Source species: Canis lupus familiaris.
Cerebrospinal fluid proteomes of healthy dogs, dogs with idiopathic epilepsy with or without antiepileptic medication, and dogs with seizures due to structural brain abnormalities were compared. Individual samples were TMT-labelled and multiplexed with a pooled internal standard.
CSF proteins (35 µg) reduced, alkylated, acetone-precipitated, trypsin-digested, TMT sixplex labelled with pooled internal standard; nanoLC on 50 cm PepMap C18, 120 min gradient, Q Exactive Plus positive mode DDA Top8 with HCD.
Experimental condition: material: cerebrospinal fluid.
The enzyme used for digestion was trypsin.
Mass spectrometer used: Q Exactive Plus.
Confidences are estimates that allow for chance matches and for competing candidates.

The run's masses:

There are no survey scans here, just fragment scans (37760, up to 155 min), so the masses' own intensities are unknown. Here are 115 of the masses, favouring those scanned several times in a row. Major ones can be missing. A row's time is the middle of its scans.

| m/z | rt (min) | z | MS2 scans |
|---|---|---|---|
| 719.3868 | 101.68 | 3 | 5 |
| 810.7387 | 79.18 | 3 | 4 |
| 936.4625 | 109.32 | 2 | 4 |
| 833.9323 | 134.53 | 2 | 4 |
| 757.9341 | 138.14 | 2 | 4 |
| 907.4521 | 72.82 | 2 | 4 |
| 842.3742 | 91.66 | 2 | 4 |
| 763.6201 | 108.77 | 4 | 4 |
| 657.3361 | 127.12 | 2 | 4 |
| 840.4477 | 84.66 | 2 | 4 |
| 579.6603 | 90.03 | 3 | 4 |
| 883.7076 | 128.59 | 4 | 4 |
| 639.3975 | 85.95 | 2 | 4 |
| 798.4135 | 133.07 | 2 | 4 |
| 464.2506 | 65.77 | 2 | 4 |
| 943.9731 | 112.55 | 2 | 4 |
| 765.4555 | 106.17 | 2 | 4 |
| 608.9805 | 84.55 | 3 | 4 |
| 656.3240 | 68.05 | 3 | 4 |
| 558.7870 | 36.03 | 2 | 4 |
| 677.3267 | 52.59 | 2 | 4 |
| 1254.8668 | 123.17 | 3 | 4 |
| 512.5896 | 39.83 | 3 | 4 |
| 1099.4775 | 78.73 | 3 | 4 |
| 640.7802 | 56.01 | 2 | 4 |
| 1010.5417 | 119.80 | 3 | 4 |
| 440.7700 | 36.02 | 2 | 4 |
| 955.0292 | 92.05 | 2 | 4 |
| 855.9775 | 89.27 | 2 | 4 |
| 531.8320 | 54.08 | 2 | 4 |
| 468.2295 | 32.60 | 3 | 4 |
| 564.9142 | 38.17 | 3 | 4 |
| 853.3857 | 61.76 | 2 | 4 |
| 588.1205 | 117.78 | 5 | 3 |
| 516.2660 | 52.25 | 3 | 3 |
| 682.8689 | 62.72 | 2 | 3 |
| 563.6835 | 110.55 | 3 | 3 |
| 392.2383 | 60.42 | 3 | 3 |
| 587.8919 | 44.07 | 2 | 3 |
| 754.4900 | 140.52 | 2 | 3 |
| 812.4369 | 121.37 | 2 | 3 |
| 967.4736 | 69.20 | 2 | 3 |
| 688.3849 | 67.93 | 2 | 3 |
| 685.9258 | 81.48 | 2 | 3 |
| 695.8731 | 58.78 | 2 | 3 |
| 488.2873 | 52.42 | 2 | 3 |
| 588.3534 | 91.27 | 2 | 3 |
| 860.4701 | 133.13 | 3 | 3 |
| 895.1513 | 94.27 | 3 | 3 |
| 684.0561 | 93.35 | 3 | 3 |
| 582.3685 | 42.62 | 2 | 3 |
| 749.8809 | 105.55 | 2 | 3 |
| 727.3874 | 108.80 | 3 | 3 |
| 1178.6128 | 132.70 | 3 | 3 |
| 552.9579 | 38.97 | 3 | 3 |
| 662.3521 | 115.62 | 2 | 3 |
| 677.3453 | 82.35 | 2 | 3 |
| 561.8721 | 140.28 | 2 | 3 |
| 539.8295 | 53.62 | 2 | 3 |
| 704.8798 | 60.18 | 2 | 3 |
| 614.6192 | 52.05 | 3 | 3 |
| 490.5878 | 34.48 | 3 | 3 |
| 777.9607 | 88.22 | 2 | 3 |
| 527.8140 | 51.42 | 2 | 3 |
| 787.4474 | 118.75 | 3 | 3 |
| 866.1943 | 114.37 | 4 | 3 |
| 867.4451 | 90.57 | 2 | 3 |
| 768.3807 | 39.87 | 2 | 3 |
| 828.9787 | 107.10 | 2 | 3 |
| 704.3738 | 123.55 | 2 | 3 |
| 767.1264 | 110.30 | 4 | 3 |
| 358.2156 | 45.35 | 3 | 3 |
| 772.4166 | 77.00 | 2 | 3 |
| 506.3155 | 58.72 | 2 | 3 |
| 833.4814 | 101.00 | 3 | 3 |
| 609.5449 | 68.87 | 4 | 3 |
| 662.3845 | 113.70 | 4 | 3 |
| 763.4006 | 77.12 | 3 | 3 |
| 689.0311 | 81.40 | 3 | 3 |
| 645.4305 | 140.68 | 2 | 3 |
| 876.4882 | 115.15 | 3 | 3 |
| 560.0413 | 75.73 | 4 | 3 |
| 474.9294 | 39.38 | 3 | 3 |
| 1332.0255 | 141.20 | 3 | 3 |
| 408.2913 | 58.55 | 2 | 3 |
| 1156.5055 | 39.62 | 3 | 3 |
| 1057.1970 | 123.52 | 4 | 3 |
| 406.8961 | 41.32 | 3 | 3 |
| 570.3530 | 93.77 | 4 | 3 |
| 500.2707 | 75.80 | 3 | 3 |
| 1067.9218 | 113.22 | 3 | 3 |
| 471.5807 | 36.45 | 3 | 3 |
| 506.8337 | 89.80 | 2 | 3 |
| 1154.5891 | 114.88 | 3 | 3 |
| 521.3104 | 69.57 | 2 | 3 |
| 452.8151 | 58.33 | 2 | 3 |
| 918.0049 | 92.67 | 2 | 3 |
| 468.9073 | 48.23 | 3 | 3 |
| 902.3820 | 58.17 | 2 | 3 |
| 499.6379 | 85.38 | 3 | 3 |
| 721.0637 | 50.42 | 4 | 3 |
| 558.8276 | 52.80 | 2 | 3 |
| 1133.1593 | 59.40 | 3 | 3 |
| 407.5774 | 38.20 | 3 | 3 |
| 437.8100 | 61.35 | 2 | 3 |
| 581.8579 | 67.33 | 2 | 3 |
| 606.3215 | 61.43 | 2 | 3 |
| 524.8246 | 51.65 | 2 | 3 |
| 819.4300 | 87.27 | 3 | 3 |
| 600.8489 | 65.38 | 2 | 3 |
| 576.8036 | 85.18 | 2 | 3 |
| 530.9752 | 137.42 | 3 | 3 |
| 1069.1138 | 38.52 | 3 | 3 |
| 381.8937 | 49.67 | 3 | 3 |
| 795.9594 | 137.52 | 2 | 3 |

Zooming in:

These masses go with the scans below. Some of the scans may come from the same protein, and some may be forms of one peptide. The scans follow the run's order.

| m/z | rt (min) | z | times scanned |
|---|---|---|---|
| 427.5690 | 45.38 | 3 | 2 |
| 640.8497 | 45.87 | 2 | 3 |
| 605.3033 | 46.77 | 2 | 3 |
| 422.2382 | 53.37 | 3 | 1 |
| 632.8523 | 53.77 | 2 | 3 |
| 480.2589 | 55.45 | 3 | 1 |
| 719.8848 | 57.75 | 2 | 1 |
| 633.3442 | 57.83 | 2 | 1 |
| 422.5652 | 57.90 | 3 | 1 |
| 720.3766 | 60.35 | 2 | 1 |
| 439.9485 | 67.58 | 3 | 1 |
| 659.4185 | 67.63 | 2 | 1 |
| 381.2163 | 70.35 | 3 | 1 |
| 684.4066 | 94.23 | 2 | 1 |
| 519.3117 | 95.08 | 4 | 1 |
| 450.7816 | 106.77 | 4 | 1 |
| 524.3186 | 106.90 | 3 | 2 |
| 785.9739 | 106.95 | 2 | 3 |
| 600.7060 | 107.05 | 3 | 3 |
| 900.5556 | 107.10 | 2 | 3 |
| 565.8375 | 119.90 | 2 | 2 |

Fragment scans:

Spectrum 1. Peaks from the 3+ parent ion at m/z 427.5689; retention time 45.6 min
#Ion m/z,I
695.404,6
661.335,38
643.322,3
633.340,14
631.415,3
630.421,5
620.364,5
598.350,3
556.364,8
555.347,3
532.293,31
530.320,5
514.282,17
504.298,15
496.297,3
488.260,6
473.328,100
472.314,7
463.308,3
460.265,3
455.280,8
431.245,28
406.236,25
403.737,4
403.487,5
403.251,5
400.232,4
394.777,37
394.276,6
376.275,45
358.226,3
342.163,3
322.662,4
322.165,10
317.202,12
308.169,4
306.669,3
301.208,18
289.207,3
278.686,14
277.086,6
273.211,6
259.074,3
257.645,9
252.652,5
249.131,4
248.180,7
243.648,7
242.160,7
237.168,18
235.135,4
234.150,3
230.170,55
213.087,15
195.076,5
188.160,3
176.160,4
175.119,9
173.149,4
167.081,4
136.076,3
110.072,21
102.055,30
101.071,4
Top candidate: (+229.16)-SNTEM(+15.99)PK(+229.16) (prob. 0.99)
From: Angiotensinogen (AGT, A0A8C0NFU3)
Interpreted peaks:
  376.275 y1
  473.328 y2
  237.168 y2^2
  620.364 y3
  317.202 b1
  431.245 b2
  532.293 b3
  661.335 b4
  556.364 y3-CH4SO
  514.282 b3-H2O
  643.322 b4-H2O
  289.207 a1
  403.251 a2
  504.298 a3
  633.340 a4
  406.236 precursor-CH4SO^3
  259.074 internal-EM(+15.99)-H2O
  277.086 internal-EM(+15.99)
  102.055 immonium E
  230.170 whole tag

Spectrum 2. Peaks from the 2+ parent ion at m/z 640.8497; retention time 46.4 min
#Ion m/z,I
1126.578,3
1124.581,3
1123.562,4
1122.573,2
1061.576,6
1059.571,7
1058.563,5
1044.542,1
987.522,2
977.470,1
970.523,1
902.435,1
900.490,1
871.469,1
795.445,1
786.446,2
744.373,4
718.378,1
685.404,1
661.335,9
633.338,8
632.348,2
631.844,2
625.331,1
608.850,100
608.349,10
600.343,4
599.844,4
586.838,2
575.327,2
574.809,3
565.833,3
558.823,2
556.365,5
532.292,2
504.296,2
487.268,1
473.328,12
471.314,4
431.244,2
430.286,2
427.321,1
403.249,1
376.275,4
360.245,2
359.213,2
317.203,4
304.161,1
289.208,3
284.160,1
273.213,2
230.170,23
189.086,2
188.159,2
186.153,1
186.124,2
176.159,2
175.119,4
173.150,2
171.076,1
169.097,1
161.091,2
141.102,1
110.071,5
Same neutral mass as scan 1, in a different charge state. The peaks in common include scan 1's b1, b2, b3, b4, y1 and y2.
Top candidate: (+229.16)-SNTEM(+15.99)PK(+229.16) (prob. 0.90)
From: Angiotensinogen (AGT, A0A8C0NFU3)
Interpreted peaks:
  376.275 y1
  473.328 y2
  317.203 b1
  431.244 b2
  532.292 b3
  661.335 b4
  556.365 y3-CH4SO
  685.404 y4-CH4SO
  744.373 b5-CH4SO
  289.208 a1
  403.249 a2
  504.296 a3
  633.338 a4
  608.850 precursor-CH4SO^2
  631.844 precursor-H2O^2
  230.170 whole tag
  632.348 precursor-H2O^2 iso1

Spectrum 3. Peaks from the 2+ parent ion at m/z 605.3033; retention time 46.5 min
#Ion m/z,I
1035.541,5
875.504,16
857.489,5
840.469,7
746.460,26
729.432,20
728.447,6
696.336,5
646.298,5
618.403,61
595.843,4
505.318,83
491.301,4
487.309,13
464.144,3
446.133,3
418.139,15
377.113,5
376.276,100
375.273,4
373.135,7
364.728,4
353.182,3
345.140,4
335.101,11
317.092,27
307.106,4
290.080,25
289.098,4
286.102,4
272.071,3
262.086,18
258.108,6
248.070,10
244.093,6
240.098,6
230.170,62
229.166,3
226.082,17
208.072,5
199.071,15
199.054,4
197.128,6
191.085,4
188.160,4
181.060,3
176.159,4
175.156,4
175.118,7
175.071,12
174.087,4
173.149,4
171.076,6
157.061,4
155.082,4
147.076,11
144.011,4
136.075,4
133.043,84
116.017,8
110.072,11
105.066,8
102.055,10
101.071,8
Top candidate: SSC(+57.02)EQLEK(+229.16) (prob. 0.99)
From: Angiotensinogen (AGT, A0A8C0NFU3)
Interpreted peaks:
  376.276 y1
  505.318 y2
  618.403 y3
  746.460 y4
  875.504 y5
  1035.541 y6
  175.071 b2
  335.101 b3
  464.144 b4
  487.309 y2-H2O
  728.447 y4-H2O
  729.432 y4-NH3
  364.728 y4-H2O^2
  857.489 y5-H2O
  157.061 b2-H2O
  317.092 b3-H2O
  446.133 b4-H2O
  147.076 a2
  307.106 a3
  240.098 internal-EQ-H2O
  248.070 internal-SC(+57.02)
  258.108 internal-EQ
  262.086 internal-C(+57.02)E-CO
  272.071 internal-C(+57.02)E-H2O
  290.080 internal-C(+57.02)E
  377.113 internal-SC(+57.02)E
  418.139 internal-C(+57.02)EQ
  101.071 immonium Q
  102.055 immonium E
  133.043 immonium C(cam)
  230.170 whole tag

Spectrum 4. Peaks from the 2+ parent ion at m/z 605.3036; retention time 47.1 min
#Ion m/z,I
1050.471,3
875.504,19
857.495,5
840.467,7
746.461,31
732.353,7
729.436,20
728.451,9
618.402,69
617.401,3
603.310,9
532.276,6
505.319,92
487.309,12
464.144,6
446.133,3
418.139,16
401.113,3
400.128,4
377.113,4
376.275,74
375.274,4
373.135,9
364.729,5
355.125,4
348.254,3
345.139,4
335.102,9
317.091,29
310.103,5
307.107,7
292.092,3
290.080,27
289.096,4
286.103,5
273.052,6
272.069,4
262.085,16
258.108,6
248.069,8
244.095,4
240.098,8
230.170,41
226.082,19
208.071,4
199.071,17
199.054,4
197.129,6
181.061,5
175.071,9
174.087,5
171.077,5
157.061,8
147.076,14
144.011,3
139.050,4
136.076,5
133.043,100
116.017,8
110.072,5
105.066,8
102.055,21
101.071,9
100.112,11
Same precursor as scan 3. Recurring here: that scan's b2, b3, b4, y1, y2, y3, y4 and y5.
Top candidate: SSC(+57.02)EQLEK(+229.16) (prob. 0.99)
From: Angiotensinogen (AGT, A0A8C0NFU3)
Interpreted peaks:
  376.275 y1
  505.319 y2
  618.402 y3
  746.461 y4
  875.504 y5
  175.071 b2
  335.102 b3
  464.144 b4
  487.309 y2-H2O
  728.451 y4-H2O
  729.436 y4-NH3
  364.729 y4-H2O^2
  857.495 y5-H2O
  157.061 b2-H2O
  317.091 b3-H2O
  446.133 b4-H2O
  147.076 a2
  307.107 a3
  240.098 internal-EQ-H2O
  248.069 internal-SC(+57.02)
  258.108 internal-EQ
  262.085 internal-C(+57.02)E-CO
  272.069 internal-C(+57.02)E-H2O
  290.080 internal-C(+57.02)E
  377.113 internal-SC(+57.02)E
  400.128 internal-C(+57.02)EQ-H2O
  418.139 internal-C(+57.02)EQ
  101.071 immonium Q
  102.055 immonium E
  133.043 immonium C(cam)
  230.170 whole tag

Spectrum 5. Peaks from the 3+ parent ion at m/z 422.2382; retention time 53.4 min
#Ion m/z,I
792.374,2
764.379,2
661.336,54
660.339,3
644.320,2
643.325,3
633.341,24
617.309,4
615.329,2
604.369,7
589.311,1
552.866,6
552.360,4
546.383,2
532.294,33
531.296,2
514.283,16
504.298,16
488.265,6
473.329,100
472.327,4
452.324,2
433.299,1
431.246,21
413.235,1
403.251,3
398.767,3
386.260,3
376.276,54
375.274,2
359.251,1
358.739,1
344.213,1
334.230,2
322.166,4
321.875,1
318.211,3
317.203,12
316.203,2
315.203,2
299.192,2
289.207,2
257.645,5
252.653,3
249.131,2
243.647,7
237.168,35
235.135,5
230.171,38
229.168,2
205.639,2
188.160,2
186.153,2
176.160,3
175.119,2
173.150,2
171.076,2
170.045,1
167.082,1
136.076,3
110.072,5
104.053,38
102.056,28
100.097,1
Relative to scan 2, this peptide measures about 15.99 Da lighter. The peaks in common include scan 2's b1, b2, b3, b4, y1 and y2.
Top candidate: (+229.16)-SNTEMPK(+229.16) (prob. 0.99)
From: Angiotensinogen (AGT, A0A8C0NFU3)
Interpreted peaks:
  376.276 y1
  473.329 y2
  237.168 y2^2
  604.369 y3
  317.203 b1
  431.246 b2
  532.294 b3
  661.336 b4
  792.374 b5
  359.251 y1-NH3
  413.235 b2-H2O
  514.283 b3-H2O
  643.325 b4-H2O
  289.207 a1
  403.251 a2
  504.298 a3
  633.341 a4
  764.379 a5
  102.056 immonium E
  104.053 immonium M
  230.171 whole tag

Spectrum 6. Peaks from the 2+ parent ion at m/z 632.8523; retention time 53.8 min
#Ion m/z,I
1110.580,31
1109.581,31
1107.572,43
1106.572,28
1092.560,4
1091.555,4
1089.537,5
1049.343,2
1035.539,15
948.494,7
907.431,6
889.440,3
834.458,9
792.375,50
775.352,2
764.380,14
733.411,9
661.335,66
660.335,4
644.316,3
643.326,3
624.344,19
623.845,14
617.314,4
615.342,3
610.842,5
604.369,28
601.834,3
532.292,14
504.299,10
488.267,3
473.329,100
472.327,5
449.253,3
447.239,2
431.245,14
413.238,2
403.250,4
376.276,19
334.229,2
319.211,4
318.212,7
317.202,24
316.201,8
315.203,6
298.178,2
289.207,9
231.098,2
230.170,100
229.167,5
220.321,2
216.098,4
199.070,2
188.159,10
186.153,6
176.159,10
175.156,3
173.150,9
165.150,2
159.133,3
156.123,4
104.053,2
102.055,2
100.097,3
Same neutral mass as scan 5, at another charge and at about the same time. The peaks in common include scan 5's b1, b2, b3, b4, b5, y1, y2 and y3.
Top candidate: (+229.16)-SNTEMPK(+229.16) (prob. 0.99)
From: Angiotensinogen (AGT, A0A8C0NFU3)
Interpreted peaks:
  376.276 y1
  473.329 y2
  604.369 y3
  733.411 y4
  834.458 y5
  948.494 y6
  317.202 b1
  431.245 b2
  532.292 b3
  661.335 b4
  792.375 b5
  413.238 b2-H2O
  643.326 b4-H2O
  775.352 b5-NH3
  289.207 a1
  403.250 a2
  504.299 a3
  764.380 a5
  623.845 precursor-H2O^2
  624.344 precursor-NH3^2
  216.098 internal-NT
  231.098 internal-TE
  102.055 immonium E
  104.053 immonium M
  230.170 whole tag

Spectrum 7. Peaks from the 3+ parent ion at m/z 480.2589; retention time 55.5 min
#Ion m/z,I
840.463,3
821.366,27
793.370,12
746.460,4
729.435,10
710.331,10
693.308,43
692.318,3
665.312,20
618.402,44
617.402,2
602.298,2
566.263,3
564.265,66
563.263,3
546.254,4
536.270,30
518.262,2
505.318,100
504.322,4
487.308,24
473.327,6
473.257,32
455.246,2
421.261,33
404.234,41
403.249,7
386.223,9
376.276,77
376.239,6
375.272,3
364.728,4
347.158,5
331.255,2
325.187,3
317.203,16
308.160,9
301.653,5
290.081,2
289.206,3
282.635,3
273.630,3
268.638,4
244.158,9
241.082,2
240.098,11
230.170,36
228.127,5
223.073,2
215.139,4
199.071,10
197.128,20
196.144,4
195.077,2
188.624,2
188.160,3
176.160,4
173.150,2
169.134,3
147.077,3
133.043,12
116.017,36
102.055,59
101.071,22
Compared with scan 4, this peptide measures about 229.16 Da heavier. The peaks in common include that scan's y1, y2, y3 and y4. Shifted by that mass: scan 4's b2 to 404.234, b3 to 564.265, b4 to 693.308.
Top candidate: (+229.16)-SSC(+57.02)EQLEK(+229.16) (prob. 0.99)
From: Angiotensinogen (AGT, A0A8C0NFU3)
Interpreted peaks:
  376.276 y1
  505.318 y2
  618.402 y3
  746.460 y4
  317.203 b1
  404.234 b2
  564.265 b3
  693.308 b4
  821.366 b5
  487.308 y2-H2O
  244.158 y2-H2O^2
  729.435 y4-NH3
  364.728 y4-H2O^2
  386.223 b2-H2O
  546.254 b3-H2O
  289.206 a1
  376.239 a2
  536.270 a3
  665.312 a4
  793.370 a5
  290.081 internal-C(+57.02)E
  101.071 immonium Q
  102.055 immonium E
  133.043 immonium C(cam)
  230.170 whole tag

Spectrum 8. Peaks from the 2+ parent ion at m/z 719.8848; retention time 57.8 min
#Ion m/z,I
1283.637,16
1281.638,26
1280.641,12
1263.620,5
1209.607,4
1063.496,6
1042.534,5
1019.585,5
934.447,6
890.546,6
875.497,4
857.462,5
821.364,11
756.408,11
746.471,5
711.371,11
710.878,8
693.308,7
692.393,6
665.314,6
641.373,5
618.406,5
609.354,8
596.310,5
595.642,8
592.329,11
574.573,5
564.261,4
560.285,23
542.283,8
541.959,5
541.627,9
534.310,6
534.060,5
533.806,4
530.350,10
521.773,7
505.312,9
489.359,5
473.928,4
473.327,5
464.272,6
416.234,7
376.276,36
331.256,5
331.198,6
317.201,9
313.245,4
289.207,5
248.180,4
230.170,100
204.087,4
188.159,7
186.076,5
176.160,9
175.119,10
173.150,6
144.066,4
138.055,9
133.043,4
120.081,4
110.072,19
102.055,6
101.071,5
Same neutral mass as scan 7, in a different charge state, but 2 min later. Recurring here: scan 7's b1, b3, b4, b5, y1, y2, y3 and y4.
Top candidate: (+229.16)-SSC(+57.02)EQLEK(+229.16) (prob. 0.99)
From: Angiotensinogen (AGT, A0A8C0NFU3)
Interpreted peaks:
  376.276 y1
  505.312 y2
  618.406 y3
  746.471 y4
  875.497 y5
  317.201 b1
  564.261 b3
  693.308 b4
  821.364 b5
  934.447 b6
  1063.496 b7
  289.207 a1
  665.314 a4
  710.878 precursor-H2O^2
  711.371 precursor-NH3^2
  101.071 immonium Q
  102.055 immonium E
  133.043 immonium C(cam)
  230.170 whole tag

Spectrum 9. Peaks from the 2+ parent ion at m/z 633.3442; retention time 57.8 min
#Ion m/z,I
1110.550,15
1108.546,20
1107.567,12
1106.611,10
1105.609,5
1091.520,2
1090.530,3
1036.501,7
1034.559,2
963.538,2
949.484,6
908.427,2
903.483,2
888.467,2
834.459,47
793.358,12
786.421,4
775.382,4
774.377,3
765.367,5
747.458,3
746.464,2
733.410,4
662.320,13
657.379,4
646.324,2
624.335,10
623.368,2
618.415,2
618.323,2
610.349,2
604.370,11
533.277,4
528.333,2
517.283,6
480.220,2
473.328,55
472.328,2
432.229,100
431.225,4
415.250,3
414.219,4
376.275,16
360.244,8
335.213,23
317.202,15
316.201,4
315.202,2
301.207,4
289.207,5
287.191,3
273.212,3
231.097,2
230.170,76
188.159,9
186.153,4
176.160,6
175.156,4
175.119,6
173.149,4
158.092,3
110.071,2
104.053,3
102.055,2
Against scan 5, this peptide measures about 0.98 Da heavier. Shared peaks include that scan's b1, y1, y2 and y3. Shifted by that mass: that scan's b2 to 432.229, b3 to 533.277, b4 to 662.320, b5 to 793.358.
Top candidate: (+229.16)-SN(+0.98)TEMPK(+229.16) (prob. 0.99)
From: Angiotensinogen (AGT, A0A8C0NFU3)
Interpreted peaks:
  376.275 y1
  473.328 y2
  604.370 y3
  733.410 y4
  834.459 y5
  949.484 y6
  317.202 b1
  432.229 b2
  533.277 b3
  662.320 b4
  793.358 b5
  414.219 b2-H2O
  289.207 a1
  765.367 a5
  624.335 precursor-H2O^2
  231.097 internal-TE
  102.055 immonium E
  104.053 immonium M
  230.170 whole tag

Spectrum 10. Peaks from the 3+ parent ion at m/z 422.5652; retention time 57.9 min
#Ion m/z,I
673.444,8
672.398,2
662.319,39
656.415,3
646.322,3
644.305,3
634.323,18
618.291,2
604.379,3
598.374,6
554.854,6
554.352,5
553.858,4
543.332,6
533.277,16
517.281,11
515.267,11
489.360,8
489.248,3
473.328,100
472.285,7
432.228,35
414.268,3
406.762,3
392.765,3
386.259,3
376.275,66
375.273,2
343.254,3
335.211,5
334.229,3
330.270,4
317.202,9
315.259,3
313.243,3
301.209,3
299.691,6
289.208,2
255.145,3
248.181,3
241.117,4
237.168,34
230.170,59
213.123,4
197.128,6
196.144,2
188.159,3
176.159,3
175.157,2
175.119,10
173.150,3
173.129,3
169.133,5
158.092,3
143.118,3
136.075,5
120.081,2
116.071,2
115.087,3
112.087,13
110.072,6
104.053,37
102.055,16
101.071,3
The same neutral mass as scan 9, at another charge and at about the same time. Recurring here: that scan's b1, b2, b3, b4, y1 and y2.
Top candidate: (+229.16)-SN(+0.98)TEMPK(+229.16) (prob. 0.99)
From: Angiotensinogen (AGT, A0A8C0NFU3)
Interpreted peaks:
  376.275 y1
  473.328 y2
  237.168 y2^2
  317.202 b1
  432.228 b2
  533.277 b3
  662.319 b4
  515.267 b3-H2O
  644.305 b4-H2O
  289.208 a1
  634.323 a4
  102.055 immonium E
  104.053 immonium M
  230.170 whole tag

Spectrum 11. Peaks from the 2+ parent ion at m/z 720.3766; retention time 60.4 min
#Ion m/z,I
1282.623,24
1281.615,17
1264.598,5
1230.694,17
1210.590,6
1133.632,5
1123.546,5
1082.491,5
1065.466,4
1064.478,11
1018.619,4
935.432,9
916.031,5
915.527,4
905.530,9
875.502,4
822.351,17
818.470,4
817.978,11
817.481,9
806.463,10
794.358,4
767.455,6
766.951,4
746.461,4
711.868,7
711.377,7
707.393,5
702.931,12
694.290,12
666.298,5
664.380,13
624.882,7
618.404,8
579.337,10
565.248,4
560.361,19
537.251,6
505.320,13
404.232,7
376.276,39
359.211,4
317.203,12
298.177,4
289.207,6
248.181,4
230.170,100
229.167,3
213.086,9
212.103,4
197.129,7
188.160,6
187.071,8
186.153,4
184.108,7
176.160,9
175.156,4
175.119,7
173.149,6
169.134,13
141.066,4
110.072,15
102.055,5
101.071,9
Top candidate: unidentified

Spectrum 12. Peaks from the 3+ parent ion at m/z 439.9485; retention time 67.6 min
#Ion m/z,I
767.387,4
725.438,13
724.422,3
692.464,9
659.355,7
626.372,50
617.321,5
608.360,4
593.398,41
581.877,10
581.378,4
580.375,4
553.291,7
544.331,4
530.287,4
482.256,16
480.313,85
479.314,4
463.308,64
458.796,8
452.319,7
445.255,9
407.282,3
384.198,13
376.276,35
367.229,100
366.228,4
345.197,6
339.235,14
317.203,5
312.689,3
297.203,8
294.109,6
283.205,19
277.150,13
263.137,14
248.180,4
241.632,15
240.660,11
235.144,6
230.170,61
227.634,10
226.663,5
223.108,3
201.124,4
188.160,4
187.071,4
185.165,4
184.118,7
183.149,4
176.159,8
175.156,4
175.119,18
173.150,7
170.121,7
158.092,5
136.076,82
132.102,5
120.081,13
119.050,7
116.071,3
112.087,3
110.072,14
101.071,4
Top candidate: (+229.16)-HLLVYSK(+229.16) (prob. 0.98)
From: Angiotensinogen (AGT, A0A8C0NFU3)
Interpreted peaks:
  376.276 y1
  463.308 y2
  626.372 y3
  725.438 y4
  367.229 b1
  184.118 b1^2
  480.313 b2
  240.660 b2^2
  593.398 b3
  297.203 b3^2
  692.464 b4
  608.360 y3-H2O
  339.235 a1
  452.319 a2
  235.144 internal-VY-CO
  263.137 internal-VY
  110.072 immonium H
  136.076 immonium Y
  230.170 whole tag

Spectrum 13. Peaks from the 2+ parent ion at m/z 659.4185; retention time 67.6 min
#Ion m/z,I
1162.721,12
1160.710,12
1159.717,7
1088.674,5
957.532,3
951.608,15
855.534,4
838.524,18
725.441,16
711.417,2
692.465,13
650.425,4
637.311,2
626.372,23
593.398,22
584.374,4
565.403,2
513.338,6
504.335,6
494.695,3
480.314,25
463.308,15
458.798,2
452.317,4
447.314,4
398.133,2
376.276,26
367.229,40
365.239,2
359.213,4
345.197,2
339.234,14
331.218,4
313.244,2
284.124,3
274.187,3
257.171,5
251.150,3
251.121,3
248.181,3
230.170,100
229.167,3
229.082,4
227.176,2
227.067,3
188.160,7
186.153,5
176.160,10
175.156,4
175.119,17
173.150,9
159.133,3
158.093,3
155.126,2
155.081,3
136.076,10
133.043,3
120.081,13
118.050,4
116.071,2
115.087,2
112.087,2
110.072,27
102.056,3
Same neutral mass as scan 12, at another charge and at about the same time. The peaks in common include that scan's b1, b2, b3, b4, y1, y2, y3 and y4.
Top candidate: (+229.16)-HLLVYSK(+229.16) (prob. 0.99)
From: Angiotensinogen (AGT, A0A8C0NFU3)
Interpreted peaks:
  376.276 y1
  463.308 y2
  626.372 y3
  725.441 y4
  838.524 y5
  951.608 y6
  367.229 b1
  480.314 b2
  593.398 b3
  692.465 b4
  855.534 b5
  339.234 a1
  452.317 a2
  565.403 a3
  227.176 internal-LL
  110.072 immonium H
  136.076 immonium Y
  230.170 whole tag

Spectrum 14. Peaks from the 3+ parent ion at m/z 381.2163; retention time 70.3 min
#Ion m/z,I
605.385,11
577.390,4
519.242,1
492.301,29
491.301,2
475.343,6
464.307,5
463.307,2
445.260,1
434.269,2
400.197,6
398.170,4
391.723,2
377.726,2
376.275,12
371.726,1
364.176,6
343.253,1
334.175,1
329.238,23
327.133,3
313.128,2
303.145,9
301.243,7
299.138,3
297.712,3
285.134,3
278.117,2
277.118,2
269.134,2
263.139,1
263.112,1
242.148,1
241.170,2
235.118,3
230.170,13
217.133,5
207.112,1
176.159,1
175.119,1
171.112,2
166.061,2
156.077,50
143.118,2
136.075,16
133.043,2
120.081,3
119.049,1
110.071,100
Top candidate: (+229.16)-VYIHPFH (prob. 0.99)
From: Angiotensinogen (AGT, A0A8C0NFU3)
Interpreted peaks:
  156.077 y1
  303.145 y2
  400.197 y3
  269.134 y4^2
  329.238 b1
  492.301 b2
  605.385 b3
  371.726 b4^2
  285.134 y2-H2O
  519.242 y4-H2O
  301.243 a1
  464.307 a2
  577.390 a3
  235.118 internal-HP
  110.071 immonium H
  120.081 immonium F
  136.075 immonium Y
  230.170 whole tag

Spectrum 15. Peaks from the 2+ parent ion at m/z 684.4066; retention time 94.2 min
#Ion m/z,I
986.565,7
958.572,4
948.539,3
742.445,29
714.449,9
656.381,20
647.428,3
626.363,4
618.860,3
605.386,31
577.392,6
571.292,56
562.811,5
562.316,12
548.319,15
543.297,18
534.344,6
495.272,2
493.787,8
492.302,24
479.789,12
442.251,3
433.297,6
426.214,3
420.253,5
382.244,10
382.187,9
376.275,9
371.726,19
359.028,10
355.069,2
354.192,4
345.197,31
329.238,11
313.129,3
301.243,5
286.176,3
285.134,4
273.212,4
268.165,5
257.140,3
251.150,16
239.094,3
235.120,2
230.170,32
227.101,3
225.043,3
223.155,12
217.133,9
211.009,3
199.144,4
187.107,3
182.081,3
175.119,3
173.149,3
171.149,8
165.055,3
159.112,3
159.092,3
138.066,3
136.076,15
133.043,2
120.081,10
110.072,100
Compared with scan 14, the neutral mass is about 226.17 Da heavier. Recurring here: that scan's b1, b2, b3 and b4^2. Shifted by that mass: scan 14's y1 to 382.244 (y3 here), y3 to 626.363 (y5 here).
Top candidate: (+229.16)-VYIHPFHLL (prob. 0.99)
From: Angiotensinogen (AGT, A0A8C0NFU3)
Interpreted peaks:
  382.244 y3
  626.363 y5
  329.238 b1
  492.302 b2
  605.386 b3
  742.445 b4
  371.726 b4^2
  420.253 b5^2
  986.565 b6
  493.787 b6^2
  562.316 b7^2
  618.860 b8^2
  301.243 a1
  577.392 a3
  714.449 a4
  958.572 a6
  223.155 internal-IH-CO
  235.120 internal-HP
  251.150 internal-IH
  257.140 internal-FH-CO
  285.134 internal-FH
  382.187 internal-HPF
  495.272 internal-IHPF
  110.072 immonium H
  120.081 immonium F
  136.076 immonium Y
  230.170 whole tag

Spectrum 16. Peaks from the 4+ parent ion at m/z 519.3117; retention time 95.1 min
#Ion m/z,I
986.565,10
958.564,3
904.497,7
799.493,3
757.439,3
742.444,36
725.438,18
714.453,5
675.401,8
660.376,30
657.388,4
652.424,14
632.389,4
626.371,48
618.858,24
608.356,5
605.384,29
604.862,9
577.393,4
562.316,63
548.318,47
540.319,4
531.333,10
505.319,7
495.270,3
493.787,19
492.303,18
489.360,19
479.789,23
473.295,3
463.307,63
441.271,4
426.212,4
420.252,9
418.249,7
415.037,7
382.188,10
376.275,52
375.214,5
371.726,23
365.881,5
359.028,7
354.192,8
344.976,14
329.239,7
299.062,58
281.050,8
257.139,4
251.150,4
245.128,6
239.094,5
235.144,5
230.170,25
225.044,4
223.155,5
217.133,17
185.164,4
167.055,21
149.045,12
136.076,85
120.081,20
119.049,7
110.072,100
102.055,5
Relative to scan 15, the neutral mass is about 706.42 Da heavier. The peaks in common include that scan's b3, b4, b4^2, b5^2, b6, b6^2, b7^2 and b8^2.
Top candidate: (+229.16)-VYIHPFHLLVYSK(+229.16) (prob. 0.99)
From: Angiotensinogen (AGT, A0A8C0NFU3)
Interpreted peaks:
  376.275 y1
  463.307 y2
  626.371 y3
  725.438 y4
  329.239 b1
  492.303 b2
  605.384 b3
  742.444 b4
  371.726 b4^2
  420.252 b5^2
  986.565 b6
  493.787 b6^2
  562.316 b7^2
  375.214 b7^3
  618.858 b8^2
  675.401 b9^2
  223.155 y2-H2O^2
  608.356 y3-H2O
  577.393 a3
  714.453 a4
  958.564 a6
  217.133 internal-PF-CO
  245.128 internal-PF
  251.150 internal-IH
  382.188 internal-HPF
  495.270 internal-IHPF
  110.072 immonium H
  120.081 immonium F
  136.076 immonium Y
  230.170 whole tag
Likely also present: (+229.16)-TSLEPFYLK(+229.16) (3+, m/z 519.31): b2 418.249, y2 489.360, b3 531.333, y3 652.424, b4 660.376, y4 799.493, b6 904.497

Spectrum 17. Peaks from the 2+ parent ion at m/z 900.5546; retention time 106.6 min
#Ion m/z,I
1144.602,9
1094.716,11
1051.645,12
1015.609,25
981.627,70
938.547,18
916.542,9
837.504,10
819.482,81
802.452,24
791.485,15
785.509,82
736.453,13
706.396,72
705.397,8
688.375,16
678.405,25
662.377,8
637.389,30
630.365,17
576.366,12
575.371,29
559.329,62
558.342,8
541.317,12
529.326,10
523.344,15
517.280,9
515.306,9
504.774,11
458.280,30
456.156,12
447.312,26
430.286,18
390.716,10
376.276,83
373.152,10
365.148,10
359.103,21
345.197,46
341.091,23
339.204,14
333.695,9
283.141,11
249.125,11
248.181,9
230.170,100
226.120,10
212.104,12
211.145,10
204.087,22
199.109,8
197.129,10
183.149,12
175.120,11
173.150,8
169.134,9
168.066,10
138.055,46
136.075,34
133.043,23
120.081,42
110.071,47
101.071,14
Top candidate: (+229.16)-DLTFLPVPIQAK(+229.16) (prob. 0.99)
From: Angiotensinogen (AGT, A0A8C0NFU3)
Interpreted peaks:
  376.276 y1
  447.312 y2
  575.371 y3
  785.509 y5
  981.627 y7
  1094.716 y8
  345.197 b1
  458.280 b2
  559.329 b3
  706.396 b4
  819.482 b5
  916.542 b6
  1015.609 b7
  558.342 y3-NH3
  541.317 b3-H2O
  430.286 a2
  678.405 a4
  791.485 a5
  169.134 internal-PV-CO
  183.149 internal-LP-CO
  197.129 internal-PV
  211.145 internal-LP
  249.125 internal-TF
  339.204 internal-PIQ
  101.071 immonium Q
  120.081 immonium F
  230.170 whole tag

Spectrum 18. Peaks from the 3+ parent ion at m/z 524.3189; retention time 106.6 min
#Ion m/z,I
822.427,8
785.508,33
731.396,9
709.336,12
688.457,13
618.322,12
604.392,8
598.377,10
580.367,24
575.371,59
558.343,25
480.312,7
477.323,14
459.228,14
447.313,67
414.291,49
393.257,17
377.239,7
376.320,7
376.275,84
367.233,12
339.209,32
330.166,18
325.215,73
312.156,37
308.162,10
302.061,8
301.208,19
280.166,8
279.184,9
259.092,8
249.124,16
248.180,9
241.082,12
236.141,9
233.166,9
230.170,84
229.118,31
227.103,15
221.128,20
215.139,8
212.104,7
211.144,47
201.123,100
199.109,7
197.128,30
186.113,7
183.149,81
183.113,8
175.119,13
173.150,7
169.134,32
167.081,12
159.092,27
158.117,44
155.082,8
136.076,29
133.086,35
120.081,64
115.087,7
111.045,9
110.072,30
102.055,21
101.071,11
Relative to scan 17, this peptide measures about 229.16 Da lighter. Recurring here: that scan's y1, y2, y3 and y5. Moved by the same mass: scan 17's b2 to 229.118, b3 to 330.166.
Top candidate: DLTFLPVPIQAK(+229.16) (prob. 0.99)
From: Angiotensinogen (AGT, A0A8C0NFU3)
Interpreted peaks:
  376.275 y1
  447.313 y2
  575.371 y3
  688.457 y4
  785.508 y5
  393.257 y5^2
  229.118 b2
  330.166 b3
  558.343 y3-NH3
  312.156 b3-H2O
  459.228 b4-H2O
  201.123 a2
  101.071 immonium Q
  120.081 immonium F
  230.170 whole tag

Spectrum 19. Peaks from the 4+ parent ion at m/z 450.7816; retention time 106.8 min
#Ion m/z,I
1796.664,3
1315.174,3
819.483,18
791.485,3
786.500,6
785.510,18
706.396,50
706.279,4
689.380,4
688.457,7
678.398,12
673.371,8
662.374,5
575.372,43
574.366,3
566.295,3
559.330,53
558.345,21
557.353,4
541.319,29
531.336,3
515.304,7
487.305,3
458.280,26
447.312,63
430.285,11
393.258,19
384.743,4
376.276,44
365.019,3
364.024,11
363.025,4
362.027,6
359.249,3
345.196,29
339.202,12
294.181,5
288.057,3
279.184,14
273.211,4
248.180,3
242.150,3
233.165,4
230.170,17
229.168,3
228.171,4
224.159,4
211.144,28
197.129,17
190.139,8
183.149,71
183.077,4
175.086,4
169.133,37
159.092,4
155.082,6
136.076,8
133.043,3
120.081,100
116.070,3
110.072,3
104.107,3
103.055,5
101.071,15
The same neutral mass as scan 17, at another charge and at about the same time. Shared peaks include scan 17's b2, b3, b4, b5, y1, y2, y3 and y5.
Top candidate: (+229.16)-DLTFLPVPIQAK(+229.16) (prob. 0.99)
From: Angiotensinogen (AGT, A0A8C0NFU3)
Interpreted peaks:
  376.276 y1
  447.312 y2
  224.159 y2^2
  575.372 y3
  688.457 y4
  785.510 y5
  393.258 y5^2
  345.196 b1
  458.280 b2
  559.330 b3
  706.396 b4
  819.483 b5
  359.249 y1-NH3
  558.345 y3-NH3
  384.743 y5-NH3^2
  541.319 b3-H2O
  430.285 a2
  531.336 a3
  678.398 a4
  791.485 a5
  169.133 internal-PV-CO
  183.149 internal-LP-CO
  197.129 internal-PV
  211.144 internal-LP
  242.150 internal-IQ
  294.181 internal-PVP
  339.202 internal-PIQ
  101.071 immonium Q
  120.081 immonium F
  230.170 whole tag

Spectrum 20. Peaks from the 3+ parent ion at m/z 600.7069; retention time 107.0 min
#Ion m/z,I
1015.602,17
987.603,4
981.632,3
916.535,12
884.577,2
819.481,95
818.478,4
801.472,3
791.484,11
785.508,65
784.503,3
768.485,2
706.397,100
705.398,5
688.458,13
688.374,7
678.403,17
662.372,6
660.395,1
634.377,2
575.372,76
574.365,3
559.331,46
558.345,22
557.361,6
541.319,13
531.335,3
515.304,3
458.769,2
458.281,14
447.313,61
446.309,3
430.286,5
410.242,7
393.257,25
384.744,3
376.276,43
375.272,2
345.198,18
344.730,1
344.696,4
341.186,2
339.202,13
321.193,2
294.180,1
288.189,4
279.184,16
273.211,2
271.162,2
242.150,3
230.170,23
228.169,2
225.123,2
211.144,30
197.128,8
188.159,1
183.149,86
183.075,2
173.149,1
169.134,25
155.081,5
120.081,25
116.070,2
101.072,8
The same neutral mass as scan 19, in a different charge state and at about the same time. Shared peaks include scan 19's b4, b5, y1, y2, y3, y4, y5 and y5^2.
Top candidate: (+229.16)-DLTFLPVPIQAK(+229.16) (prob. 0.99)
From: Angiotensinogen (AGT, A0A8C0NFU3)
Interpreted peaks:
  376.276 y1
  447.313 y2
  575.372 y3
  288.189 y3^2
  688.458 y4
  344.730 y4^2
  785.508 y5
  393.257 y5^2
  884.577 y6
  981.632 y7
  345.198 b1
  458.281 b2
  559.331 b3
  706.397 b4
  819.481 b5
  916.535 b6
  1015.602 b7
  557.361 y3-H2O
  558.345 y3-NH3
  768.485 y5-NH3
  384.744 y5-NH3^2
  541.319 b3-H2O
  801.472 b5-H2O
  430.286 a2
  531.335 a3
  678.403 a4
  791.484 a5
  987.603 a7
  169.134 internal-PV-CO
  183.149 internal-LP-CO
  197.128 internal-PV
  211.144 internal-LP
  242.150 internal-IQ
  294.180 internal-PVP
  339.202 internal-PIQ
  410.242 internal-PIQA
  101.072 immonium Q
  120.081 immonium F
  230.170 whole tag

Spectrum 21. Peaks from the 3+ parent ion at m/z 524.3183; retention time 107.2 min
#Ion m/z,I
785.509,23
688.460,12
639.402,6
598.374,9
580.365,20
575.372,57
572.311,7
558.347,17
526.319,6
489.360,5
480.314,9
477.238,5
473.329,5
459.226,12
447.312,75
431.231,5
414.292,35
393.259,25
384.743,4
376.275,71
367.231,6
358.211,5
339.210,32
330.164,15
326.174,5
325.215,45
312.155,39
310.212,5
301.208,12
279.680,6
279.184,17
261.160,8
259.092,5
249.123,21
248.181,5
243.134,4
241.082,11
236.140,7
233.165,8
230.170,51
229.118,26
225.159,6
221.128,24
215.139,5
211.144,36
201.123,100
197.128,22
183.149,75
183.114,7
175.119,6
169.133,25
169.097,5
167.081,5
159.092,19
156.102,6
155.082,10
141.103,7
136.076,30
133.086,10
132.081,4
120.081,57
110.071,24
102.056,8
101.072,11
The same precursor as scan 18. Recurring here: scan 18's b2, b3, y1, y2, y3, y4, y5 and y5^2.
Top candidate: DLTFLPVPIQAK(+229.16) (prob. 0.99)
From: Angiotensinogen (AGT, A0A8C0NFU3)
Interpreted peaks:
  376.275 y1
  447.312 y2
  575.372 y3
  688.460 y4
  785.509 y5
  393.259 y5^2
  229.118 b2
  330.164 b3
  477.238 b4
  558.347 y3-NH3
  384.743 y5-NH3^2
  312.155 b3-H2O
  459.226 b4-H2O
  572.311 b5-H2O
  201.123 a2
  169.133 internal-PV-CO
  183.149 internal-LP-CO
  197.128 internal-PV
  211.144 internal-LP
  215.139 internal-LT
  221.128 internal-TF-CO
  233.165 internal-FL-CO
  249.123 internal-TF
  261.160 internal-FL
  310.212 internal-LPV
  358.211 internal-FLP
  101.072 immonium Q
  120.081 immonium F
  230.170 whole tag

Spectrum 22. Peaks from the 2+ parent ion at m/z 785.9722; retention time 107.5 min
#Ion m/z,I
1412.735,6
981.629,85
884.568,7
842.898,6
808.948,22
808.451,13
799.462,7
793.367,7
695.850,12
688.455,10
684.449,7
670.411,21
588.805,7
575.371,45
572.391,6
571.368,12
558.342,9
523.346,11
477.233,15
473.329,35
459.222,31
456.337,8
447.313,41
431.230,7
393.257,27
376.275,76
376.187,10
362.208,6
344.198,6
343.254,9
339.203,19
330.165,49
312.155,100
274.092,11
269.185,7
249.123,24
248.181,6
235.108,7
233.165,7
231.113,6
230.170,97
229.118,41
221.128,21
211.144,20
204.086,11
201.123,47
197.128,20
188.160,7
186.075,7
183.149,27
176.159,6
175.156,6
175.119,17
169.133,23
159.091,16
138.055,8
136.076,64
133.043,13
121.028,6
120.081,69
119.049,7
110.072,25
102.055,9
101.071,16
The same neutral mass as scan 21, in a different charge state and at about the same time. Shared peaks include scan 21's b2, b3, b4, y1, y2, y3 and y4.
Top candidate: DLTFLPVPIQAK(+229.16) (prob. 0.99)
From: Angiotensinogen (AGT, A0A8C0NFU3)
Interpreted peaks:
  376.275 y1
  447.313 y2
  575.371 y3
  688.455 y4
  884.568 y6
  981.629 y7
  229.118 b2
  330.165 b3
  477.233 b4
  558.342 y3-NH3
  312.155 b3-H2O
  459.222 b4-H2O
  201.123 a2
  169.133 internal-PV-CO
  183.149 internal-LP-CO
  197.128 internal-PV
  211.144 internal-LP
  221.128 internal-TF-CO
  231.113 internal-TF-H2O
  249.123 internal-TF
  339.203 internal-PIQ
  344.198 internal-LTF-H2O
  362.208 internal-LTF
  101.071 immonium Q
  120.081 immonium F
  230.170 whole tag

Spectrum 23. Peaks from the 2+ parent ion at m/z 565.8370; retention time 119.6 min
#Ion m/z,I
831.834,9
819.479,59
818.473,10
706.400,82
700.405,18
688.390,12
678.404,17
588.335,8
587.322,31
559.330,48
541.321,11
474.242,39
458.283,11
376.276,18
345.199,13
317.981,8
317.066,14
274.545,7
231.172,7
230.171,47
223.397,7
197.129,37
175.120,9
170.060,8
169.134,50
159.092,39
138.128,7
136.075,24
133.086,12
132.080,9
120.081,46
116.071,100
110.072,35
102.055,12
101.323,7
Relative to scan 17, this peptide measures about 669.44 Da lighter. Shared peaks include scan 17's b1, b2, b3, b4 and b5. Shifted by that mass: that scan's y5 to 116.071 (y1 here).
Top candidate: (+229.16)-DLTFLPVP (prob. 0.99)
From: Angiotensinogen (AGT, A0A8C0NFU3)
Interpreted peaks:
  116.071 y1
  345.199 b1
  458.283 b2
  559.330 b3
  706.400 b4
  819.479 b5
  197.129 y2-H2O
  541.321 b3-H2O
  688.390 b4-H2O
  678.404 a4
  120.081 immonium F
  230.171 whole tag

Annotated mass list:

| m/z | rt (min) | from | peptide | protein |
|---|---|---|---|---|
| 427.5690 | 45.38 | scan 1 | (+229.16)-SNTEM(+15.99)PK(+229.16) | AGT |
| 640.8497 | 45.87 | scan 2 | (+229.16)-SNTEM(+15.99)PK(+229.16) | AGT |
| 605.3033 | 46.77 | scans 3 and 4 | SSC(+57.02)EQLEK(+229.16) | AGT |
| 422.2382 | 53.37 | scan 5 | (+229.16)-SNTEMPK(+229.16) | AGT |
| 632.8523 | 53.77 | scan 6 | (+229.16)-SNTEMPK(+229.16) | AGT |
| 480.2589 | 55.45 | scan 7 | (+229.16)-SSC(+57.02)EQLEK(+229.16) | AGT |
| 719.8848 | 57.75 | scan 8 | (+229.16)-SSC(+57.02)EQLEK(+229.16) | AGT |
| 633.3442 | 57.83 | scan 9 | (+229.16)-SN(+0.98)TEMPK(+229.16) | AGT |
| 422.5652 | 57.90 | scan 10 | (+229.16)-SN(+0.98)TEMPK(+229.16) | AGT |
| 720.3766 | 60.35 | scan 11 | unknown | - |
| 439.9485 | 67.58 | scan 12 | (+229.16)-HLLVYSK(+229.16) | AGT |
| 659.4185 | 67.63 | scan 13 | (+229.16)-HLLVYSK(+229.16) | AGT |
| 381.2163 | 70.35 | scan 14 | (+229.16)-VYIHPFH | AGT |
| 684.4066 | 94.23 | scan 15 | (+229.16)-VYIHPFHLL | AGT |
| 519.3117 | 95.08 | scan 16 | (+229.16)-VYIHPFHLLVYSK(+229.16) | AGT |
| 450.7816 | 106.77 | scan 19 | (+229.16)-DLTFLPVPIQAK(+229.16) | AGT |
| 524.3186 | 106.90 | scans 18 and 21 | DLTFLPVPIQAK(+229.16) | AGT |
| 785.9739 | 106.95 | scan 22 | DLTFLPVPIQAK(+229.16) | AGT |
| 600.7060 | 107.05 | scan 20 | (+229.16)-DLTFLPVPIQAK(+229.16) | AGT |
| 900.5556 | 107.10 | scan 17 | (+229.16)-DLTFLPVPIQAK(+229.16) | AGT |
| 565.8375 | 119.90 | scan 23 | (+229.16)-DLTFLPVP | AGT |

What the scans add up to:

- Scans 1, 2, 3, 4, 5, 6, 7, 8, 9, 10, 12, 13, 14, 15, 16, 17, 18, 19, 20, 21, 22 and 23: 8 peptides of Angiotensinogen (AGT, A0A8C0NFU3). These scans cover residues 89-128 of its 539 residues.